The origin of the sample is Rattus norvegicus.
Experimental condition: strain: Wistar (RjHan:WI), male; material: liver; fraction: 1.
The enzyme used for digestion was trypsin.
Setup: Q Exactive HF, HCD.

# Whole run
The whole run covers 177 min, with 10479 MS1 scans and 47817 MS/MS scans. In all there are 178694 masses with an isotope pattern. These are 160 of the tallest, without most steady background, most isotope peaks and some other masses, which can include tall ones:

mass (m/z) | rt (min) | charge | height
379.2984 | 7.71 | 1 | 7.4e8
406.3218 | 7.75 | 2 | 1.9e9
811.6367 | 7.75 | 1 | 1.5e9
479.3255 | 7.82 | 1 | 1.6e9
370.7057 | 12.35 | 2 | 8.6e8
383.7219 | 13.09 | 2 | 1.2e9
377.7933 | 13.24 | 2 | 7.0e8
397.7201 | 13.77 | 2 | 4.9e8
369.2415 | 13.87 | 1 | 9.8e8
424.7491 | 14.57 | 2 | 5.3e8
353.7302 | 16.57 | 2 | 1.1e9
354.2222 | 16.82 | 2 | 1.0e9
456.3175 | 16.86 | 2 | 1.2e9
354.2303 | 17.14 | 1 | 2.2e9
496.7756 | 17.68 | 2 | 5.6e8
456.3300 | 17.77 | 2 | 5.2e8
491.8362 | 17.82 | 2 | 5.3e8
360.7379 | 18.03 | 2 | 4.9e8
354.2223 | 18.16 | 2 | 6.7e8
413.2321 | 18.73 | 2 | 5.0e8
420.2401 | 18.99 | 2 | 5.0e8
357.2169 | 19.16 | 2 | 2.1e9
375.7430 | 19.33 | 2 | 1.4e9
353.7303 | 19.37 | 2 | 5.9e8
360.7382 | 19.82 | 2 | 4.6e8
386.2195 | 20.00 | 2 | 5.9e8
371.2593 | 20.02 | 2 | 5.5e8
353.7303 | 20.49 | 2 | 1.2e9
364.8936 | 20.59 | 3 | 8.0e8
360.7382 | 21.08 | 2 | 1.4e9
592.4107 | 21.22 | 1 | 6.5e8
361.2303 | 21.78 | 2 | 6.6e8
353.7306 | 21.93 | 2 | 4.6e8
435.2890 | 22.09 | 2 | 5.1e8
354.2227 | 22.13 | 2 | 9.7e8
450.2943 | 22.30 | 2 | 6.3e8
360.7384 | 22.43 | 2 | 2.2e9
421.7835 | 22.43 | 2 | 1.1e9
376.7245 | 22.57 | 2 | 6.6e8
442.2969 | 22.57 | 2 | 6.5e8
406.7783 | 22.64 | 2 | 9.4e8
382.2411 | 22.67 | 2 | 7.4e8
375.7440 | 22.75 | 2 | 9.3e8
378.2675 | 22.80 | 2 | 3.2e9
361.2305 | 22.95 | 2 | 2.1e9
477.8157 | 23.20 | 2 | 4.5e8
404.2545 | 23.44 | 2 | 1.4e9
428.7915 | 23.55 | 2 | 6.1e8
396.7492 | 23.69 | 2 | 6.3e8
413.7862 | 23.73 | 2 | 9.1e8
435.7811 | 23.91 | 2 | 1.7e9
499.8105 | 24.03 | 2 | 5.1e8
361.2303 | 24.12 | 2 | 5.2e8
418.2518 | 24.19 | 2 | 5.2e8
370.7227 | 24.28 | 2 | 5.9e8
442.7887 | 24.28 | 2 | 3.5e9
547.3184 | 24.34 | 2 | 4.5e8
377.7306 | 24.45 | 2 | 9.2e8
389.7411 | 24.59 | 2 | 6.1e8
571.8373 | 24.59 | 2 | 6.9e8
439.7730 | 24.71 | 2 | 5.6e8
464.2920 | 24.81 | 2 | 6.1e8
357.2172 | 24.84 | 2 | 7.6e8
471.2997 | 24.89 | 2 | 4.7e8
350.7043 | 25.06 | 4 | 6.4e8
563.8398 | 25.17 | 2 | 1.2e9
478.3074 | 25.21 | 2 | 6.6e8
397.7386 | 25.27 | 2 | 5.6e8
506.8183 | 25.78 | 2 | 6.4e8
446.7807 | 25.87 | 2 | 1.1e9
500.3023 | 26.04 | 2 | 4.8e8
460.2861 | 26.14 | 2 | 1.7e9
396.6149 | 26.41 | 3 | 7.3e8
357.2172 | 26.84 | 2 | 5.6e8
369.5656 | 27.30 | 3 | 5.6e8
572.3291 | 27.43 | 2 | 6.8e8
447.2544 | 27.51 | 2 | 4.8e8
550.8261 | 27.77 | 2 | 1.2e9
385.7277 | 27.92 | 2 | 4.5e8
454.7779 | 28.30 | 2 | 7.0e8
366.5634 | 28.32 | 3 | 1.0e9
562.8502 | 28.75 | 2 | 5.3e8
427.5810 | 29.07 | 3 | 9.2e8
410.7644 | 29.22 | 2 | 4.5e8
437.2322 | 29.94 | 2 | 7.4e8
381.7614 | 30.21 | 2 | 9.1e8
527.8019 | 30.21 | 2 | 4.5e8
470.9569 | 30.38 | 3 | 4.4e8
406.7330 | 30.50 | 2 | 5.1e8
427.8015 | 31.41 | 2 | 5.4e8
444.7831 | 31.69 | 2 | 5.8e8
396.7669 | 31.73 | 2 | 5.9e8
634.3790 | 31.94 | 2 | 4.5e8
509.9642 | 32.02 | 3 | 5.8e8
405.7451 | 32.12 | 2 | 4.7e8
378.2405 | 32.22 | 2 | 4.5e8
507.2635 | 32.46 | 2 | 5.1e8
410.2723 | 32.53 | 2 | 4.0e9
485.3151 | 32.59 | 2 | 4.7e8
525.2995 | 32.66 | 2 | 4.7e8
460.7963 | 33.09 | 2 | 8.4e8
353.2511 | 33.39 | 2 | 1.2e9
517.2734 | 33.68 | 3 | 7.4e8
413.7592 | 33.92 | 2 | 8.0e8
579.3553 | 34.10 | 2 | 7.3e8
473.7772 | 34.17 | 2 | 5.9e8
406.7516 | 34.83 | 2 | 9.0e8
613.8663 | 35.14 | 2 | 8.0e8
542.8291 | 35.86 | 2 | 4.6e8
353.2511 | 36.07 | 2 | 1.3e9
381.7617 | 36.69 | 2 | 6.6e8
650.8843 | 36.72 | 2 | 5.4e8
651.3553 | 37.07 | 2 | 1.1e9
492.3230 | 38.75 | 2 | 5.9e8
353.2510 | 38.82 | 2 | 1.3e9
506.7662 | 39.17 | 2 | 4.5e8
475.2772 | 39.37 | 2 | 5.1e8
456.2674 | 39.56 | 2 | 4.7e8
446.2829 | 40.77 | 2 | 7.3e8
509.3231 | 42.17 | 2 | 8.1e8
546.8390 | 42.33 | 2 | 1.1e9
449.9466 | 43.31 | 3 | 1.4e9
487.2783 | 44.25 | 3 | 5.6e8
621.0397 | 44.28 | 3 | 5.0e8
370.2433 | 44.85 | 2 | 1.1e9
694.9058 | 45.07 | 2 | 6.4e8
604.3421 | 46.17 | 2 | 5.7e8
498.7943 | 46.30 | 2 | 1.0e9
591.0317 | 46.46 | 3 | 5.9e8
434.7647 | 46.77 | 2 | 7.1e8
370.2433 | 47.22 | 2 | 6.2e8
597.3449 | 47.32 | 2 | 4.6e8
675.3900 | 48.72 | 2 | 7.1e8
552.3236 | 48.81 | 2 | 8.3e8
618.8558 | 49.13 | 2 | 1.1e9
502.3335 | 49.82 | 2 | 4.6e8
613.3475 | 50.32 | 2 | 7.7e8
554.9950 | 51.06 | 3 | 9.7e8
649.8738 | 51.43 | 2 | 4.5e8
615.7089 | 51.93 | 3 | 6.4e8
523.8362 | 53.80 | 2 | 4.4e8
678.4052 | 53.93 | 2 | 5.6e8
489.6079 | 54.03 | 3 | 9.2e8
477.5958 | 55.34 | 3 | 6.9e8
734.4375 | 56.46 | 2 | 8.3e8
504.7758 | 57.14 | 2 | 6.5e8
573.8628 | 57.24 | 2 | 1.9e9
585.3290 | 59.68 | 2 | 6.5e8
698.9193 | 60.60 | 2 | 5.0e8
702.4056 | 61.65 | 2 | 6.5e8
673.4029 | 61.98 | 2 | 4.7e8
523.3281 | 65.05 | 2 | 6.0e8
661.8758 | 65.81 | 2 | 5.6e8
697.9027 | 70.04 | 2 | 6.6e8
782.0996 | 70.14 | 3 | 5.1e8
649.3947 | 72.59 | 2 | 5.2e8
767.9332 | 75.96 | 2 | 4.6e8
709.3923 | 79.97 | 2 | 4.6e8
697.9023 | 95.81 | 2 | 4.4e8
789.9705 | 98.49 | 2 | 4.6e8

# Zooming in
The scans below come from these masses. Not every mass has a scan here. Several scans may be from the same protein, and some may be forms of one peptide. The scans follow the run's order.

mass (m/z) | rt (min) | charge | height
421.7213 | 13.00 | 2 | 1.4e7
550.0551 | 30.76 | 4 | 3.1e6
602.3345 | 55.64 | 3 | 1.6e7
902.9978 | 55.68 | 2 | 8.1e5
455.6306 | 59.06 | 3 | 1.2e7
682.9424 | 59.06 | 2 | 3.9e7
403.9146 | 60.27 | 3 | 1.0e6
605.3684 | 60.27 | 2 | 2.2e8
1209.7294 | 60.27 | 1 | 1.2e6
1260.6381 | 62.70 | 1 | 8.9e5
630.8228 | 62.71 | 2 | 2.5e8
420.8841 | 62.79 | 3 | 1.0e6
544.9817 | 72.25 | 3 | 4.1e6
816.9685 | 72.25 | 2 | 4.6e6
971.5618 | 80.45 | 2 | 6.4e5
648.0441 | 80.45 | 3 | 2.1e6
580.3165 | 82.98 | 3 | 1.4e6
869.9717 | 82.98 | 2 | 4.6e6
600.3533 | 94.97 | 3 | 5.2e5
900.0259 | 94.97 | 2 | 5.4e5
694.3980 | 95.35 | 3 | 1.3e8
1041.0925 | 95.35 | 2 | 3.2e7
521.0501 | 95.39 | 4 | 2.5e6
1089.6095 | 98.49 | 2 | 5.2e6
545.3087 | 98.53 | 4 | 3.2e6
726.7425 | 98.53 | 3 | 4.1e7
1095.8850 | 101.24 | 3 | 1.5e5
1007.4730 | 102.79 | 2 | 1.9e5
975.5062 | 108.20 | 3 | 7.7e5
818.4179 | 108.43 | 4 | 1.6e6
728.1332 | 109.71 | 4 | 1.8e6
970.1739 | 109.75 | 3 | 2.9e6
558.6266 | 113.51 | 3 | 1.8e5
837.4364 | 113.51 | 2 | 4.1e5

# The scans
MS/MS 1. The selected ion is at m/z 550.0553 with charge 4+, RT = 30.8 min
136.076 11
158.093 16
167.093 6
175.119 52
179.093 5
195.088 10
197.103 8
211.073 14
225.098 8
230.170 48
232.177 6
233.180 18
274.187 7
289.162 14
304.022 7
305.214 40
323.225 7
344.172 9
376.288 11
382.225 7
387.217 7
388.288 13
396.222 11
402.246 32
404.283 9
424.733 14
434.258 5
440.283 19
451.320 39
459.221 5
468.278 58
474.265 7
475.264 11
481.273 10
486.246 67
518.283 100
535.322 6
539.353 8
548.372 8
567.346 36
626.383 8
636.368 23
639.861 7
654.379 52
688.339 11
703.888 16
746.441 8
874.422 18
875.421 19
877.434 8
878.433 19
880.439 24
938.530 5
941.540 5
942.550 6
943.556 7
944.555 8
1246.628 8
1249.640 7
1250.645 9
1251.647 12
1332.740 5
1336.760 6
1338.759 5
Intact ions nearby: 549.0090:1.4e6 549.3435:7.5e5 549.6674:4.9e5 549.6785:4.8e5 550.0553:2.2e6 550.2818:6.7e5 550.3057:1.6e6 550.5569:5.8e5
ID: (+304.21)-YVSHGATGK(+304.21)GNDQVR
Conf.: 0.99
Close rivals: none close
Ions assigned:
136.076	Imm-Y
158.093	y1-NH3
175.119	y1
274.187	y2
305.214	cleaved tag
387.217	b4-H2O²⁺
396.222	b4²⁺
402.246	y3
424.733	b5²⁺
440.283	a1
468.278	b1
539.353	a2
567.346	b2
626.383	a3
636.368	b3-H2O
639.861	y9²⁺
654.379	b3
688.339	y6
703.888	y11²⁺

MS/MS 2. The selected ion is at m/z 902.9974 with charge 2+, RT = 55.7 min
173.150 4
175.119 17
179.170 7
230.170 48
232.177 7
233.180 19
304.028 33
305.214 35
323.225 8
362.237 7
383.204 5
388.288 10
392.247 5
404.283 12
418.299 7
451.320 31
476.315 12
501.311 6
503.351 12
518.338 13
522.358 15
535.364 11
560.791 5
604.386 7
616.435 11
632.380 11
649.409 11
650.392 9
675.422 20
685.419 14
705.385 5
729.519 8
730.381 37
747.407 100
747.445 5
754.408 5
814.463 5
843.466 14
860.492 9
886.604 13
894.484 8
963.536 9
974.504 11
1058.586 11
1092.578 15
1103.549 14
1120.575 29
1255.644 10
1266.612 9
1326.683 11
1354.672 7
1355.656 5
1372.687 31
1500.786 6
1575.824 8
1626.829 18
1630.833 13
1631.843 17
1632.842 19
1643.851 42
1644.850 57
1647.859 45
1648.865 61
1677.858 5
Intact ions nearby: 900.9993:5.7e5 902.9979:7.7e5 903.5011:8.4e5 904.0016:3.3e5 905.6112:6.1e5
ID: (+304.21)-GRNDLMEYAK(+304.21)
Conf.: 0.99
Close rivals: none close
Ions assigned:
305.214	cleaved tag
362.237	b1
451.320	y1
501.311	b2-NH3
518.338	b2
522.358	y2
560.791	b7²⁺
604.386	a3
632.380	b3
685.419	y3
730.381	b4-NH3
747.407	b4
814.463	y4
843.466	b5-NH3
860.492	b5
894.484	precursor-NH3²⁺
974.504	b6-NH3
1058.586	y6
1092.578	a7
1103.549	b7-NH3
1120.575	b7
1266.612	b8-NH3
1326.683	a9
1354.672	b9

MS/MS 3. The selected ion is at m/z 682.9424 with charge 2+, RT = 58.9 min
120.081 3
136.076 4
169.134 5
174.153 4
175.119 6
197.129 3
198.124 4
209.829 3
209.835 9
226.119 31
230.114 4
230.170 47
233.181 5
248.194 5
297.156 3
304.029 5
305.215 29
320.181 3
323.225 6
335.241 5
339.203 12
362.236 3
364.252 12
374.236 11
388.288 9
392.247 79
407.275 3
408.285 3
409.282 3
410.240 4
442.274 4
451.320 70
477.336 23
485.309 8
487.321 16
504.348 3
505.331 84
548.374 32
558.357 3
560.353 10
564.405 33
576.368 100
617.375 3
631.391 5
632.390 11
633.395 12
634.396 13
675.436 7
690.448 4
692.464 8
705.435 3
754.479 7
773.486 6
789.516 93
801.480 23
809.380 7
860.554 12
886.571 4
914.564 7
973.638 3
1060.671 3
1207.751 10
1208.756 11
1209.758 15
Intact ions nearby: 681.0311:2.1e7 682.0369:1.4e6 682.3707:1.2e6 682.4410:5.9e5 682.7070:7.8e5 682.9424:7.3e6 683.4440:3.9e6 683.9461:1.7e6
ID: (+304.21)-SLAPQIK(+304.21)
Conf.: 0.99
Close rivals: none close
Ions assigned:
198.124	internal PQ-CO
226.119	internal PQ
297.156	internal APQ
305.215	cleaved tag
339.203	internal PQI
364.252	a1
392.247	b1
410.240	internal LAPQ
451.320	y1
477.336	a2
487.321	y6²⁺
505.331	b2
548.374	a3
558.357	b3-H2O
564.405	y2
576.368	b3
675.436	y3-NH3
692.464	y3
773.486	a5
789.516	y4
801.480	b5
860.554	y5
886.571	a6
914.564	b6
973.638	y6

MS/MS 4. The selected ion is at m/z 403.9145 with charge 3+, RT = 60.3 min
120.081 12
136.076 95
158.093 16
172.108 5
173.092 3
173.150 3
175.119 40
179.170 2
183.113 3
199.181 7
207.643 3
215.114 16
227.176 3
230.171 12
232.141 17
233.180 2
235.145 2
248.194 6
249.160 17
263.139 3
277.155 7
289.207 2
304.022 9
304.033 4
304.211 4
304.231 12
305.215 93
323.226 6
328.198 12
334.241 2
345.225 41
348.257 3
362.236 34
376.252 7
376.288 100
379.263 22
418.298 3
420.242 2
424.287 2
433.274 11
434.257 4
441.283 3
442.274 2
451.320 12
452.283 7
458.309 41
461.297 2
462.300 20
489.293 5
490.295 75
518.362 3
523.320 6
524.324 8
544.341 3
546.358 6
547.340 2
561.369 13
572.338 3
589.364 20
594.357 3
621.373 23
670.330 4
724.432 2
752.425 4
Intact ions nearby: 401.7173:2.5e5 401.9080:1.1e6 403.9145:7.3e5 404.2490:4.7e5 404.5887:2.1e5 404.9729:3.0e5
ID: (+304.21)-GQVYILGR
Conf.: 0.99
Close rivals: none close
Ions assigned:
136.076	Imm-Y
158.093	y1-NH3
175.119	y1
199.181	internal IL-CO
215.114	y2-NH3
227.176	internal IL
232.141	y2
235.145	internal VY-CO
249.160	internal YI-CO
263.139	internal VY
277.155	internal YI
305.215	cleaved tag
328.198	y3-NH3
334.241	a1
345.225	y3
362.236	b1
441.283	y4-NH3
458.309	y4
462.300	a2
490.295	b2
561.369	a3
572.338	b3-NH3
589.364	b3
621.373	y5
724.432	a4
752.425	b4

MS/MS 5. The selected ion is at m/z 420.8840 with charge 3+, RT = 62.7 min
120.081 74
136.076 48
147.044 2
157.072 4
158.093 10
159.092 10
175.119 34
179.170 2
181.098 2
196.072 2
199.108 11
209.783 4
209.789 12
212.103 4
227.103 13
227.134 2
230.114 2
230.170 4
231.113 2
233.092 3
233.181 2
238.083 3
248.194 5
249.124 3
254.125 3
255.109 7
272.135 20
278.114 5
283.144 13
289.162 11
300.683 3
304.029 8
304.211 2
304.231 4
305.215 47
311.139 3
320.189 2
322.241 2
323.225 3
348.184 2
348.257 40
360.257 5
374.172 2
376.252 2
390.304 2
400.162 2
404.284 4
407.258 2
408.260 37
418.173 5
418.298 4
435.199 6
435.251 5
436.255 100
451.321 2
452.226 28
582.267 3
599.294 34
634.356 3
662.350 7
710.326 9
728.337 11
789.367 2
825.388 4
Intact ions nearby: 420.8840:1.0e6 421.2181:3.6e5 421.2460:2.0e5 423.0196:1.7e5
ID: (+304.21)-MPEFYNR
Conf.: 0.99
Close rivals: none close
Ions assigned:
120.081	Imm-F
136.076	Imm-Y
158.093	y1-NH3
175.119	y1
199.108	internal PE-CO
227.103	internal PE
272.135	y2-NH3
278.114	internal YN
283.144	internal FY-CO
289.162	y2
305.215	cleaved tag
311.139	internal FY
374.172	internal PEF
408.260	a1
435.199	y3-NH3
436.255	b1
452.226	y3
582.267	y4-NH3
599.294	y4
634.356	a3
662.350	b3
710.326	y5-H2O
728.337	y5
825.388	y6

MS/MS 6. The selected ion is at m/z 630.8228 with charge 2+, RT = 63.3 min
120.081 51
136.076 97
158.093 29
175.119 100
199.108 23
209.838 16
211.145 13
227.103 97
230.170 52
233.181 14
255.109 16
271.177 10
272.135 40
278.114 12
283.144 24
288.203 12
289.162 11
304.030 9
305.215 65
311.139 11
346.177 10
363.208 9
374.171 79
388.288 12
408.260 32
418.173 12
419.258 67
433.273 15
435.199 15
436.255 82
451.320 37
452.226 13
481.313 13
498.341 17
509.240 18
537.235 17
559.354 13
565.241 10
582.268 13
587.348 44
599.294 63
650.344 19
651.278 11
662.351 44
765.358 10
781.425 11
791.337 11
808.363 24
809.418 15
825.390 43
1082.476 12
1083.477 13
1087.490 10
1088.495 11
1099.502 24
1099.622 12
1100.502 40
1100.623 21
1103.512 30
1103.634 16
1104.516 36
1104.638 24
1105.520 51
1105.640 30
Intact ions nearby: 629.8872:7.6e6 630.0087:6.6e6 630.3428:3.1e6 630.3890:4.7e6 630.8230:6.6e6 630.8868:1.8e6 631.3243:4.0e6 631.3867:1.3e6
Same neutral mass as scan 5, in a different charge state. Recurring here: scan 5's b1, b3, y1, y2, y3, y4 and y6.
ID: (+304.21)-MPEFYNR
Conf.: 0.99
Close rivals: none close
Ions assigned:
120.081	Imm-F
136.076	Imm-Y
158.093	y1-NH3
175.119	y1
272.135	y2-NH3
289.162	y2
305.215	cleaved tag
374.171	internal PEF
408.260	a1
435.199	y3-NH3
436.255	b1
452.226	y3
537.235	internal PEFY
582.268	y4-NH3
599.294	y4
651.278	internal PEFYN
662.351	b3
781.425	a4
808.363	y6-NH3
809.418	b4
825.390	y6

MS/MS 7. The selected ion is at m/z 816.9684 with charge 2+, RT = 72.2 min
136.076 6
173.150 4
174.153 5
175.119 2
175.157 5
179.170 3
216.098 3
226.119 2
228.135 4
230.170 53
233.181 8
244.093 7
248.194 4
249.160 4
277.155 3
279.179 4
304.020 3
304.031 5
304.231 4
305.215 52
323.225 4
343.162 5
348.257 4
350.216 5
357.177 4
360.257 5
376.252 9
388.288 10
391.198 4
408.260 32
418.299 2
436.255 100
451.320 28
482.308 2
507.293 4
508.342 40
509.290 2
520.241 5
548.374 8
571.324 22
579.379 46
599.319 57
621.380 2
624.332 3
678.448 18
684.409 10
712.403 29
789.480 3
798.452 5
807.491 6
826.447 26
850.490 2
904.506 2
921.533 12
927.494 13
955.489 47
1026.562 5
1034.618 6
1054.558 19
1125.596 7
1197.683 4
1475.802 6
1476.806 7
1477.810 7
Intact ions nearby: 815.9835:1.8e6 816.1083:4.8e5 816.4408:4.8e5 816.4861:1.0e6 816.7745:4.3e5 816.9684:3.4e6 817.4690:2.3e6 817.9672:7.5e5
ID: (+304.21)-MYLNEVAGK(+304.21)
Conf.: 0.99
Close rivals: none close
Ions assigned:
136.076	Imm-Y
216.098	internal NE-CO
228.135	internal LN
244.093	internal NE
249.160	internal YL-CO
277.155	internal YL
305.215	cleaved tag
343.162	internal NEV
357.177	internal LNE
391.198	internal YLN
408.260	a1
436.255	b1
451.320	y1
508.342	y2
520.241	internal YLNE
571.324	a2
579.379	y3
599.319	b2
678.448	y4
684.409	a3
712.403	b3
789.480	y5-H2O
798.452	a4
807.491	y5
826.447	b4
904.506	y6-NH3
921.533	y6
927.494	a5
955.489	b5
1026.562	a6
1034.618	y7
1054.558	b6
1125.596	b7
1197.683	y8

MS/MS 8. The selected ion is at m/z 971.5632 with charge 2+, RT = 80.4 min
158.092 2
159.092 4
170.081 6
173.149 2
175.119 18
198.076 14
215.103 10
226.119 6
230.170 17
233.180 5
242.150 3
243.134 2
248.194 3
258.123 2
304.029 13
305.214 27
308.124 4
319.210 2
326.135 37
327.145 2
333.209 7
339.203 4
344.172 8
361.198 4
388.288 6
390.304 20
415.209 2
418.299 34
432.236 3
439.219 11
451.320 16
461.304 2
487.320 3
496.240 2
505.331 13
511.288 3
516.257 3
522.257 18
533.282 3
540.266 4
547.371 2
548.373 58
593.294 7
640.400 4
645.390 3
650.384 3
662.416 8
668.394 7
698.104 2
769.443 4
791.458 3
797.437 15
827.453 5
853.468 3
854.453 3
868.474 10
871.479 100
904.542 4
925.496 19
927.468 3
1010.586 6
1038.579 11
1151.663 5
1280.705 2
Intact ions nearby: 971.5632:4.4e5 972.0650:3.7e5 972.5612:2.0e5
ID: (+304.21)-ISYEAGILENPK(+304.21)
Conf.: 0.99
Close rivals: none close
Ions assigned:
242.150	internal AGI
305.214	cleaved tag
390.304	a1
418.299	b1
451.320	y1
487.320	b2-H2O
505.331	b2
548.373	y2
640.400	a3
645.390	y3-NH3
650.384	b3-H2O
662.416	y3
668.394	b3
769.443	a4
791.458	y4
797.437	b4
868.474	b5
904.542	y5
925.496	b6
1010.586	a7
1038.579	b7
1151.663	b8
1280.705	b9

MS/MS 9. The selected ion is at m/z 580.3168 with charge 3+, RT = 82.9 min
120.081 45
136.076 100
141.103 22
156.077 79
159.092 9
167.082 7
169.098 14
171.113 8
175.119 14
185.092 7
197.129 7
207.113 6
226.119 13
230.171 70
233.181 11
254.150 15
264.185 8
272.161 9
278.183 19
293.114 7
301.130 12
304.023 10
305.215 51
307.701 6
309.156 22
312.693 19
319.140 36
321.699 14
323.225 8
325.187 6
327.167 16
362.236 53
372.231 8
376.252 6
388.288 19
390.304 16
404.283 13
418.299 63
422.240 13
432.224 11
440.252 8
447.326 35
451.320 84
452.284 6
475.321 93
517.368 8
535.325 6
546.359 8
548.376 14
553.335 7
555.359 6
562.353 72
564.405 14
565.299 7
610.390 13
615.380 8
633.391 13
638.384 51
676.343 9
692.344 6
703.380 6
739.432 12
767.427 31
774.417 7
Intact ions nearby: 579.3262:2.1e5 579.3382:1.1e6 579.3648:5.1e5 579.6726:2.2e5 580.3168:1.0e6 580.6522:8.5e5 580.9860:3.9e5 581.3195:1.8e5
ID: (+304.21)-GIYETPAGTILYH
Conf.: 0.99
Close rivals: none close
Ions assigned:
136.076	Imm-Y
156.077	y1
226.119	internal PAG
254.150	internal GTI-H2O
272.161	internal GTI
301.130	y2-H2O
305.215	cleaved tag
319.140	y2
327.167	internal TPAG
362.236	b1
432.224	y3
440.252	internal PAGTI
447.326	a2
475.321	b2
553.335	internal PAGTIL
610.390	a3
638.384	b3
703.380	y6
739.432	a4
767.427	b4
774.417	y7

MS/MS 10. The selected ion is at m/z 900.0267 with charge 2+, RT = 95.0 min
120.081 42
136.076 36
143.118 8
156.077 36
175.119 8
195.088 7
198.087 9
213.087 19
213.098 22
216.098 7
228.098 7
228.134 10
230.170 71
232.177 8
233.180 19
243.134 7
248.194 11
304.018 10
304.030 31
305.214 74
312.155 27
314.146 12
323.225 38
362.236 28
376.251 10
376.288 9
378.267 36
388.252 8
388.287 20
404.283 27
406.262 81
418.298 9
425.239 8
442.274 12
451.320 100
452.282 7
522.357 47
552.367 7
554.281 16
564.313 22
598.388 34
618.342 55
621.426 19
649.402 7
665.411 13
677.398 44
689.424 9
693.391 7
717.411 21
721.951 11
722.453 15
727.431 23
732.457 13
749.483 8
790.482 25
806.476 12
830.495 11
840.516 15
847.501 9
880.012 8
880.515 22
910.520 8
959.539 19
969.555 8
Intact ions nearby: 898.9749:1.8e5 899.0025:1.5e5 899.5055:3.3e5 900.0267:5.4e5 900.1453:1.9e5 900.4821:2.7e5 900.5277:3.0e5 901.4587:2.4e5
ID: (+304.21)-TPDVLEIEFK(+304.21)
Conf.: 0.99
Close rivals: none close
Ions assigned:
120.081	Imm-F
305.214	cleaved tag
312.155	internal PDV
378.267	a1
406.262	b1
425.239	internal PDVL
451.320	y1
554.281	internal PDVLE
598.388	y2
618.342	b3
717.411	b4
727.431	y3
830.495	b5
840.516	y4
959.539	b6
969.555	y5

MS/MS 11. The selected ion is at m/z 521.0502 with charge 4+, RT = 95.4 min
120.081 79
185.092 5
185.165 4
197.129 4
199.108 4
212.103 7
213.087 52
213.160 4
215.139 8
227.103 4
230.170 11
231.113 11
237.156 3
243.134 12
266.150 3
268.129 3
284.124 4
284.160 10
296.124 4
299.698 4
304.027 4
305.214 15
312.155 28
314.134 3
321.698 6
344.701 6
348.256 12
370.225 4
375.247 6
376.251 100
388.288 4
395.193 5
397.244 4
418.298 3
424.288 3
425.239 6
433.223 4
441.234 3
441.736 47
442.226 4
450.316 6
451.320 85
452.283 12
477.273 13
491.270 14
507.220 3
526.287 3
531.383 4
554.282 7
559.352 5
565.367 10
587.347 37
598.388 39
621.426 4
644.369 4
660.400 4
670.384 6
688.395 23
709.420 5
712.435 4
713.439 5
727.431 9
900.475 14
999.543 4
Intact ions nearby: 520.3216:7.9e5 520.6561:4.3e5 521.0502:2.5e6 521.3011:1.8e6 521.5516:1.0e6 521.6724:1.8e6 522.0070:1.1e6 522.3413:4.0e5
Relative to scan 10, the neutral mass is about 282.13 Da heavier. The peaks in common include scan 10's y1, y2 and y3. Shifted by that mass: scan 10's b1 to 688.395 (b4 here), b3 to 900.475 (b6 here), b4 to 999.543 (b7 here).
ID: (+304.21)-APNTPDVLEIEFK(+304.21)
Conf.: 0.99
Close rivals: none close
Ions assigned:
120.081	Imm-F
185.092	internal PD-CO
185.165	internal VL-CO
199.108	internal TP
212.103	internal PN
213.087	internal PD
213.160	internal VL
215.139	internal LE-CO
243.134	internal LE
296.124	internal TPD-H2O
299.698	y2²⁺
305.214	cleaved tag
312.155	internal PDV
314.134	internal TPD
348.256	a1
376.251	b1
425.239	internal PDVL
451.320	y1
554.282	internal PDVLE
559.352	a3
587.347	b3
598.388	y2
660.400	a4
670.384	b4-H2O
688.395	b4
709.420	y3-H2O
727.431	y3
900.475	b6
999.543	b7

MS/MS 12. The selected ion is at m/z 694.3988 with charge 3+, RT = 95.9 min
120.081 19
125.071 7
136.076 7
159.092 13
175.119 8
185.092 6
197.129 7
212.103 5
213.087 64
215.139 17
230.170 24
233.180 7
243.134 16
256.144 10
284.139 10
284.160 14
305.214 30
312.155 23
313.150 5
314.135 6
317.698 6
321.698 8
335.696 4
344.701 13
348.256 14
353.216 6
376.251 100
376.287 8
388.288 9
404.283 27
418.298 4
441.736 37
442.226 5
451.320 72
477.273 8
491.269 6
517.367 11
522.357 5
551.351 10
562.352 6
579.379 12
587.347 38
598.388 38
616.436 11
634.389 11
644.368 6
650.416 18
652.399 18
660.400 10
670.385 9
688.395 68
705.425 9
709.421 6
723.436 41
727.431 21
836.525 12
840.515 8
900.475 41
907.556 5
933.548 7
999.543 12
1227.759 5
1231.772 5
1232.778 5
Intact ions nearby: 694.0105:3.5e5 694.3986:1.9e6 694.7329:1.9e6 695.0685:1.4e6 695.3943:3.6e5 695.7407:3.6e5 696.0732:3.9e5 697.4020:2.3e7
The same neutral mass as scan 11, in a different charge state and at about the same time. Shared peaks include that scan's b1, b3, b4, b6, b7, y1, y2 and y3.
ID: (+304.21)-APNTPDVLEIEFK(+304.21)
Conf.: 0.99
Close rivals: none close
Ions assigned:
120.081	Imm-F
185.092	internal PD-CO
212.103	internal PN
213.087	internal PD
215.139	internal LE-CO
243.134	internal LE
305.214	cleaved tag
312.155	internal PDV
313.150	internal PNT
314.135	internal TPD
348.256	a1
376.251	b1
451.320	y1
587.347	b3
598.388	y2
660.400	a4
670.385	b4-H2O
688.395	b4
709.421	y3-H2O
727.431	y3
840.515	y4
900.475	b6
999.543	b7

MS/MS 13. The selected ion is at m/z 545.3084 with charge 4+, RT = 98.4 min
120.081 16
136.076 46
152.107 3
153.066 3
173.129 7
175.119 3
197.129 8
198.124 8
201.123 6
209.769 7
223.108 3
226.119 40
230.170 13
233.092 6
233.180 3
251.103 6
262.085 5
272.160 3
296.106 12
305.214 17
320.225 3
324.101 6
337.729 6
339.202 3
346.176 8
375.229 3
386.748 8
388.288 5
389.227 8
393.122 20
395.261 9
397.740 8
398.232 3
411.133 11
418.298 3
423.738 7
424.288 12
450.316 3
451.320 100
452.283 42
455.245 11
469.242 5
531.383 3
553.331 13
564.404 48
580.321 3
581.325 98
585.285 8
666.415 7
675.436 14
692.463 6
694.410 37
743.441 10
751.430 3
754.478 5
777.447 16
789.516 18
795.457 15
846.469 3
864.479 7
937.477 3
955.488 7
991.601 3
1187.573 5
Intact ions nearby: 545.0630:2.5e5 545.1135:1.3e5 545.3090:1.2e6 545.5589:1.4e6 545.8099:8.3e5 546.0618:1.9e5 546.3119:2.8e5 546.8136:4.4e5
Relative to scan 3, the neutral mass is about 813.33 Da heavier. Recurring here: that scan's y1, y2, y3 and y4.
ID: (+304.21)-FELTC(+57.02)YSLAPQIK(+304.21)
Conf.: 0.99
Close rivals: none close
Ions assigned:
120.081	Imm-F
136.076	Imm-Y
173.129	internal SL-CO
198.124	internal PQ-CO
201.123	internal SL
223.108	internal YS-CO
226.119	internal PQ
233.092	internal YS-H2O
251.103	internal YS
262.085	internal TC(+57.02)
272.160	internal SLA
296.106	internal C(+57.02)Y-CO
305.214	cleaved tag
324.101	internal C(+57.02)Y
339.202	internal PQI
386.748	y4-NH3²⁺
393.122	internal C(+57.02)YS-H2O
395.261	y4²⁺
411.133	internal C(+57.02)YS
424.288	a1
451.320	y1
452.283	b1
553.331	a2
564.404	y2
581.325	b2
666.415	a3
675.436	y3-NH3
692.463	y3
694.410	b3
777.447	b4-H2O
789.516	y4
795.457	b4
937.477	b5-H2O
955.488	b5
1187.573	b7-H2O

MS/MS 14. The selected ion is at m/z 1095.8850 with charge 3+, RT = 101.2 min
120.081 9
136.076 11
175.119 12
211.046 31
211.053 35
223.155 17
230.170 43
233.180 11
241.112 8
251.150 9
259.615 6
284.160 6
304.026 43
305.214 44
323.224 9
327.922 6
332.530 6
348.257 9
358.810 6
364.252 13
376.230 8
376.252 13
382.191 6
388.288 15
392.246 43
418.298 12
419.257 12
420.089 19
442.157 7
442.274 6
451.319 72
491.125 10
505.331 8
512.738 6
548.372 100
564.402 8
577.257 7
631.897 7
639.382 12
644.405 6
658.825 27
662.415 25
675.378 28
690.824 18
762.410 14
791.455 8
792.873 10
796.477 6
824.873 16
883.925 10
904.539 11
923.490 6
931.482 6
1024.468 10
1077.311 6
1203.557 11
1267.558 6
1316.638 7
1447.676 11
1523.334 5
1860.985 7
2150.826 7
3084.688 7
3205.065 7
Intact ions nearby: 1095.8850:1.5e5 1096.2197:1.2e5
Against scan 8, the neutral mass is about 1343.52 Da heavier. Recurring here: that scan's y1, y2, y3, y4 and y5.
ID: (+304.21)-SPWSM(+15.99)DENLMHISYEAGILENPK(+304.21)
Conf.: 0.99
Close rivals: none close
Ions assigned:
136.076	Imm-Y
305.214	cleaved tag
364.252	a1
382.191	internal LMH
392.246	b1
451.319	y1
548.372	y2
644.405	y3-H2O
662.415	y3
675.378	b3
762.410	b4
791.455	y4
824.873	b11²⁺
904.539	y5
1024.468	b6
1203.557	b8-CH4SO
1267.558	b8
1316.638	b9-CH4SO
1447.676	b10-CH4SO

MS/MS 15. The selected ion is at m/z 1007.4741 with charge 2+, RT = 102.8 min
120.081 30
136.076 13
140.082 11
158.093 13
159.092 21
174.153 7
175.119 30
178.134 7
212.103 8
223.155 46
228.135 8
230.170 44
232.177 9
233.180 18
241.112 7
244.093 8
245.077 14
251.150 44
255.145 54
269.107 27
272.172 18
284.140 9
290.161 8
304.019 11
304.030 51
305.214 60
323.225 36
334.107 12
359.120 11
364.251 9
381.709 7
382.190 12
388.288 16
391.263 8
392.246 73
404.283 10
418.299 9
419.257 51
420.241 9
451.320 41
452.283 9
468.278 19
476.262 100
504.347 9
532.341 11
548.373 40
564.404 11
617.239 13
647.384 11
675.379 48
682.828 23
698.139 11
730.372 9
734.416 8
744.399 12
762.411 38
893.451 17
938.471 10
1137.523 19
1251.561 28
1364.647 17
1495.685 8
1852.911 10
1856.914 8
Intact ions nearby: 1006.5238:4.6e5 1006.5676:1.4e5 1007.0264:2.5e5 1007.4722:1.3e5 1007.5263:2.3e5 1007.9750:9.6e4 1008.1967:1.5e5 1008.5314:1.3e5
Compared with scan 14, this peptide measures about 1271.70 Da lighter. The peaks in common include scan 14's b1, b3 and b4.
ID: (+304.21)-SPWSMDENLMHISY
Conf.: 0.99
Close rivals: none close
Ions assigned:
136.076	Imm-Y
159.092	Imm-W
305.214	cleaved tag
334.107	internal SMD
359.120	internal DEN
364.251	a1
382.190	internal LMH
392.246	b1
617.239	internal PWSMD
647.384	a3
675.379	b3
734.416	a4
744.399	b4-H2O
762.411	b4
893.451	b5
1137.523	b7
1251.561	b8
1364.647	b9
1495.685	b10

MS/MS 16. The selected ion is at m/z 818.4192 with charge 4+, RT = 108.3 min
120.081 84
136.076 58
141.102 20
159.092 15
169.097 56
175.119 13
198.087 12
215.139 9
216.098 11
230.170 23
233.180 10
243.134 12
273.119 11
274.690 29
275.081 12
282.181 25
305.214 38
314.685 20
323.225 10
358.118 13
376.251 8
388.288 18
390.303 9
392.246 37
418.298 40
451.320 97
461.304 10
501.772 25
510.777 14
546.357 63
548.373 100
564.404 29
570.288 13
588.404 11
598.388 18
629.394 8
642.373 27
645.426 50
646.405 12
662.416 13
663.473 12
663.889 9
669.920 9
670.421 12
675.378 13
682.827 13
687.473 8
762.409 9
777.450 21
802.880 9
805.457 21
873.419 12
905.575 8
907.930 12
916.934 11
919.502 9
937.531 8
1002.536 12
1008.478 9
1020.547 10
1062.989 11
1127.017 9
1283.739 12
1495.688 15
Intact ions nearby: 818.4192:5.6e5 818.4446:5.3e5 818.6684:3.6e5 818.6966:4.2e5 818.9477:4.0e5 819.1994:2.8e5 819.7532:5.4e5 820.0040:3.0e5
ID: (+304.21)-SPWSMDENLMHISYEAGILENPK(+304.21) picked at isotope +1
Conf.: 0.99
Close rivals: none close
Ions assigned:
136.076	Imm-Y
159.092	Imm-W
274.690	y2²⁺
305.214	cleaved tag
392.246	b1
451.320	y1
461.304	a2
548.373	y2
662.416	y3
675.378	b3
762.409	b4
873.419	b12²⁺
907.930	b13-H2O²⁺
916.934	b13²⁺
1008.478	b6
1062.989	b15²⁺
1127.017	b17²⁺
1495.688	b10

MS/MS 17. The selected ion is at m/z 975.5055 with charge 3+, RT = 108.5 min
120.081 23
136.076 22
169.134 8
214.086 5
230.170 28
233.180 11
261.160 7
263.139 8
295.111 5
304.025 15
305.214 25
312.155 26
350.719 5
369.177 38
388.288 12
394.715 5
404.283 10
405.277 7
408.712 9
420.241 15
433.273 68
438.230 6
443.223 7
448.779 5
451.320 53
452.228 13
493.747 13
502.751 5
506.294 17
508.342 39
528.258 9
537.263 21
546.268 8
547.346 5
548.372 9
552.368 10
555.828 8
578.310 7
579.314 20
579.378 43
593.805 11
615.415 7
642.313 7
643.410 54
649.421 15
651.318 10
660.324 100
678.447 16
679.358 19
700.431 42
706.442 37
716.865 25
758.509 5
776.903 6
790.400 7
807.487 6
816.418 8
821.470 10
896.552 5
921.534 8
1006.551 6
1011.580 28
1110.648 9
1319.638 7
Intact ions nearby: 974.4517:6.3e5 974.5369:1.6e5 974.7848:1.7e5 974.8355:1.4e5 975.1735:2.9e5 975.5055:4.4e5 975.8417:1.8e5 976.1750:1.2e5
ID: (+304.21)-DGTTHSTSLDLFM(+15.99)YLNEVAGK(+304.21) picked at isotope +1
Conf.: 0.99
Close rivals: none close
Ions assigned:
120.081	Imm-F
136.076	Imm-Y
261.160	internal LF
295.111	internal FM(+15.99)
305.214	cleaved tag
408.712	b5²⁺
420.241	b1
443.223	b6-H2O²⁺
451.320	y1
452.228	b6²⁺
493.747	b7-H2O²⁺
502.751	b7²⁺
508.342	y2
537.263	b8-H2O²⁺
546.268	b8²⁺
578.310	b3
579.314	b3+i
579.378	y3
593.805	b9-H2O²⁺
651.318	b10-H2O²⁺
660.324	b10²⁺
678.447	y4
679.358	b4
716.865	b11²⁺
790.400	b12²⁺
807.487	y5
816.418	b5
921.534	y6
1319.638	b10

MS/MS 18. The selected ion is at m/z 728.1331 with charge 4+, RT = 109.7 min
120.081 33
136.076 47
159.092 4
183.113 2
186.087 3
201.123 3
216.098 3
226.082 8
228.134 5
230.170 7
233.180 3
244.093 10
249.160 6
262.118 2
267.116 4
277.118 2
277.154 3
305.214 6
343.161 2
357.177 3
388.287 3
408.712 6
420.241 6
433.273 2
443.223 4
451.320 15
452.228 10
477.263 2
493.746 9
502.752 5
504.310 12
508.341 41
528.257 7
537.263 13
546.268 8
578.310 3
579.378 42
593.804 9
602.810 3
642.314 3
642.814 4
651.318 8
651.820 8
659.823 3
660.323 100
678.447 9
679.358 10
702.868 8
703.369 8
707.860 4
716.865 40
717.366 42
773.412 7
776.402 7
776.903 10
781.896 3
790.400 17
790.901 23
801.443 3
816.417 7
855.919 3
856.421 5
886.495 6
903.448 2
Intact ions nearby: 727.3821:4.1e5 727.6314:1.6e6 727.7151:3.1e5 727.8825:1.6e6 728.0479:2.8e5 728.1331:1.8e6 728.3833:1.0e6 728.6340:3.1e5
ID: (+304.21)-DGTTHSTSLDLFMYLNEVAGK(+304.21) picked at isotope +2
Conf.: 0.98
Close rivals: none close
Ions assigned:
120.081	Imm-F
136.076	Imm-Y
183.113	internal SL-H2O
201.123	internal SL
216.098	internal NE-CO
226.082	internal NE-H2O
228.134	internal LN
244.093	internal NE
249.160	internal YL-CO
277.154	internal YL
305.214	cleaved tag
343.161	internal NEV
357.177	internal LNE
408.712	b5²⁺
420.241	b1
443.223	b6-H2O²⁺
451.320	y1
452.228	b6²⁺
477.263	b2
493.746	b7-H2O²⁺
502.752	b7²⁺
508.341	y2
537.263	b8-H2O²⁺
546.268	b8²⁺
578.310	b3
579.378	y3
593.804	b9-H2O²⁺
602.810	b9²⁺
651.318	b10-H2O²⁺
651.820	b10-H2O²⁺+i
660.323	b10²⁺
678.447	y4
679.358	b4
707.860	b11-H2O²⁺
716.865	b11²⁺
717.366	b11²⁺+i
790.400	b12²⁺
790.901	b12²⁺+i
816.417	b5
855.919	b13²⁺
856.421	b13²⁺+i
903.448	b6

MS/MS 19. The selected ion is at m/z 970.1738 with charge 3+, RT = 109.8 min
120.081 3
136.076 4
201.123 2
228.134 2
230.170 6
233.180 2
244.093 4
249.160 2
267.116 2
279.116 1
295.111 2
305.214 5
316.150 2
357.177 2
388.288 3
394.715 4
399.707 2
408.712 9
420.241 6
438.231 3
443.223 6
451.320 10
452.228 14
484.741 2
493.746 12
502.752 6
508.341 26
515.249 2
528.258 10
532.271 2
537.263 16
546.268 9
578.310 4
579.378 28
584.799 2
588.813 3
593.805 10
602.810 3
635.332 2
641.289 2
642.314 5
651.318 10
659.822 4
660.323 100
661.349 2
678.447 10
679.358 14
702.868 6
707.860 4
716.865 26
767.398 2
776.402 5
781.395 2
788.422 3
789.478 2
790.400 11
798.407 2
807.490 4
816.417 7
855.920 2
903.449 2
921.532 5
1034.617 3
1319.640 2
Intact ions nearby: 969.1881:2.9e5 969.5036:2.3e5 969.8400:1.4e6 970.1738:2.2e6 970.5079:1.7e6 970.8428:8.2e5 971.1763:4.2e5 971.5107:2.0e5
ID: (+304.21)-DGTTHSTSLDLFMYLNEVAGK(+304.21) picked at isotope +1
Conf.: 0.99
Close rivals: none close
Ions assigned:
120.081	Imm-F
136.076	Imm-Y
201.123	internal SL
228.134	internal LN
244.093	internal NE
267.116	internal MY-CO
279.116	internal FM
295.111	internal MY
305.214	cleaved tag
316.150	internal SLD
357.177	internal LNE
399.707	b5-H2O²⁺
408.712	b5²⁺
420.241	b1
443.223	b6-H2O²⁺
451.320	y1
452.228	b6²⁺
493.746	b7-H2O²⁺
502.752	b7²⁺
508.341	y2
537.263	b8-H2O²⁺
546.268	b8²⁺
578.310	b3
579.378	y3
593.805	b9-H2O²⁺
602.810	b9²⁺
651.318	b10-H2O²⁺
660.323	b10²⁺
661.349	b4-H2O
678.447	y4
679.358	b4
707.860	b11-H2O²⁺
716.865	b11²⁺
781.395	b12-H2O²⁺
788.422	a5
789.478	y5-H2O
790.400	b12²⁺
798.407	b5-H2O
807.490	y5
816.417	b5
855.920	b13²⁺
903.449	b6
921.532	y6
1034.617	y7
1319.640	b10

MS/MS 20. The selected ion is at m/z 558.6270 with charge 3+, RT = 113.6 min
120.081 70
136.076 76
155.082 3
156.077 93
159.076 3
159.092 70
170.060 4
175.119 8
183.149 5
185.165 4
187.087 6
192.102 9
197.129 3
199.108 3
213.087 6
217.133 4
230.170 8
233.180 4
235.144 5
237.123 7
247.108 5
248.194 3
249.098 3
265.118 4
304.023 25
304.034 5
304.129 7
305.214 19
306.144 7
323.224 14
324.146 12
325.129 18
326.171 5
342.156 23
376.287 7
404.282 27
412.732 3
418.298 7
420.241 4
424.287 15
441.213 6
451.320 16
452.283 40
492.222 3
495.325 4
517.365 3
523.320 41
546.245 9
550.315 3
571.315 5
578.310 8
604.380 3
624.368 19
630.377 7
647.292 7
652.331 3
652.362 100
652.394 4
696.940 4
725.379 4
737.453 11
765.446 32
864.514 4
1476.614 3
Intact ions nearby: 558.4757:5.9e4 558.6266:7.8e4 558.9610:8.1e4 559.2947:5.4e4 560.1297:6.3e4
ID: (+304.21)-FAELVYTGFWH
Conf.: 0.99
Close rivals: none close
Ions assigned:
120.081	Imm-F
136.076	Imm-Y
156.077	y1
159.076	internal TG
159.092	Imm-W
237.123	internal YT-CO
247.108	internal YT-H2O
265.118	internal YT
305.214	cleaved tag
306.144	internal TGF
324.146	y2-H2O
342.156	y2
424.287	a1
452.283	b1
492.222	internal TGFW
495.325	a2
523.320	b2
546.245	y4
624.368	a3
647.292	y5
652.362	b3
737.453	a4
765.446	b4
864.514	b5

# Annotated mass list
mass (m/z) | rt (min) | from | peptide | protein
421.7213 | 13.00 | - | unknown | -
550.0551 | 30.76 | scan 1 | (+304.21)-YVSHGATGK(+304.21)GNDQVR | Ass1
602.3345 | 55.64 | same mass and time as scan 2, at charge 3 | (+304.21)-GRNDLMEYAK(+304.21) | Ass1
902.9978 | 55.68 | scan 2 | (+304.21)-GRNDLMEYAK(+304.21) | Ass1
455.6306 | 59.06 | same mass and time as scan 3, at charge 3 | (+304.21)-SLAPQIK(+304.21) | Ass1
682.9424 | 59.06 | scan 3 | (+304.21)-SLAPQIK(+304.21) | Ass1
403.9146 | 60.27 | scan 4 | (+304.21)-GQVYILGR | Ass1
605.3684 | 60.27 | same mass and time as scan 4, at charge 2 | (+304.21)-GQVYILGR | Ass1
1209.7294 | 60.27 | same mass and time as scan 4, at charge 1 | (+304.21)-GQVYILGR | Ass1
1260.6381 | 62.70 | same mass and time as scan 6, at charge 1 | (+304.21)-MPEFYNR | Ass1
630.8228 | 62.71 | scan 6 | (+304.21)-MPEFYNR | Ass1
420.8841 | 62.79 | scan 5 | (+304.21)-MPEFYNR | Ass1
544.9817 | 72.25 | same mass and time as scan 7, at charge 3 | (+304.21)-MYLNEVAGK(+304.21) | Ass1
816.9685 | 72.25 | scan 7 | (+304.21)-MYLNEVAGK(+304.21) | Ass1
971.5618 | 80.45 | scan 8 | (+304.21)-ISYEAGILENPK(+304.21) | Ass1
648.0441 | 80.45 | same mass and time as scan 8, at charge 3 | (+304.21)-ISYEAGILENPK(+304.21) | Ass1
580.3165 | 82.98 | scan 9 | (+304.21)-GIYETPAGTILYH | Ass1
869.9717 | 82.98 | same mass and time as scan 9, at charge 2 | (+304.21)-GIYETPAGTILYH | Ass1
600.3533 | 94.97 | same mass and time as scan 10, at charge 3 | (+304.21)-TPDVLEIEFK(+304.21) | Ass1
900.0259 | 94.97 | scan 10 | (+304.21)-TPDVLEIEFK(+304.21) | Ass1
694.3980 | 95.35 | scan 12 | (+304.21)-APNTPDVLEIEFK(+304.21) | Ass1
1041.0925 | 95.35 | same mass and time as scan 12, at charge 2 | (+304.21)-APNTPDVLEIEFK(+304.21) | Ass1
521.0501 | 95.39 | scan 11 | (+304.21)-APNTPDVLEIEFK(+304.21) | Ass1
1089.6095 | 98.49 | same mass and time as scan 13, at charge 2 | (+304.21)-FELTC(+57.02)YSLAPQIK(+304.21) | Ass1
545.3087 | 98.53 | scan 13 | (+304.21)-FELTC(+57.02)YSLAPQIK(+304.21) | Ass1
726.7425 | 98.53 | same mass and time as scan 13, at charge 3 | (+304.21)-FELTC(+57.02)YSLAPQIK(+304.21) | Ass1
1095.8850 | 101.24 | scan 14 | (+304.21)-SPWSM(+15.99)DENLMHISYEAGILENPK(+304.21) | Ass1
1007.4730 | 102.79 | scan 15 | (+304.21)-SPWSMDENLMHISY | Ass1
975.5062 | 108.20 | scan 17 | (+304.21)-DGTTHSTSLDLFM(+15.99)YLNEVAGK(+304.21) picked at isotope +1 | Ass1
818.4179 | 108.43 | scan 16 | (+304.21)-SPWSMDENLMHISYEAGILENPK(+304.21) picked at isotope +1 | Ass1
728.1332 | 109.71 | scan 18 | (+304.21)-DGTTHSTSLDLFMYLNEVAGK(+304.21) picked at isotope +2 | Ass1
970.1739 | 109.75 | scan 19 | (+304.21)-DGTTHSTSLDLFMYLNEVAGK(+304.21) picked at isotope +1 | Ass1
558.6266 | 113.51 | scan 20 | (+304.21)-FAELVYTGFWH | Ass1
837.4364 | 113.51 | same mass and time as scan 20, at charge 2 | (+304.21)-FAELVYTGFWH | Ass1

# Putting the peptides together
- Scans 1, 2, 3, 4, 5, 6, 7, 8, 9, 10, 11, 12, 13, 14, 15, 16, 17, 18, 19 and 20: 15 peptides of Argininosuccinate synthase (Ass1, P09034). These scans cover residues 113-140, 147-153, 156-165, 177-199, 216-228, 240-260, 280-292, 317-327 and 356-363 of its 412 residues.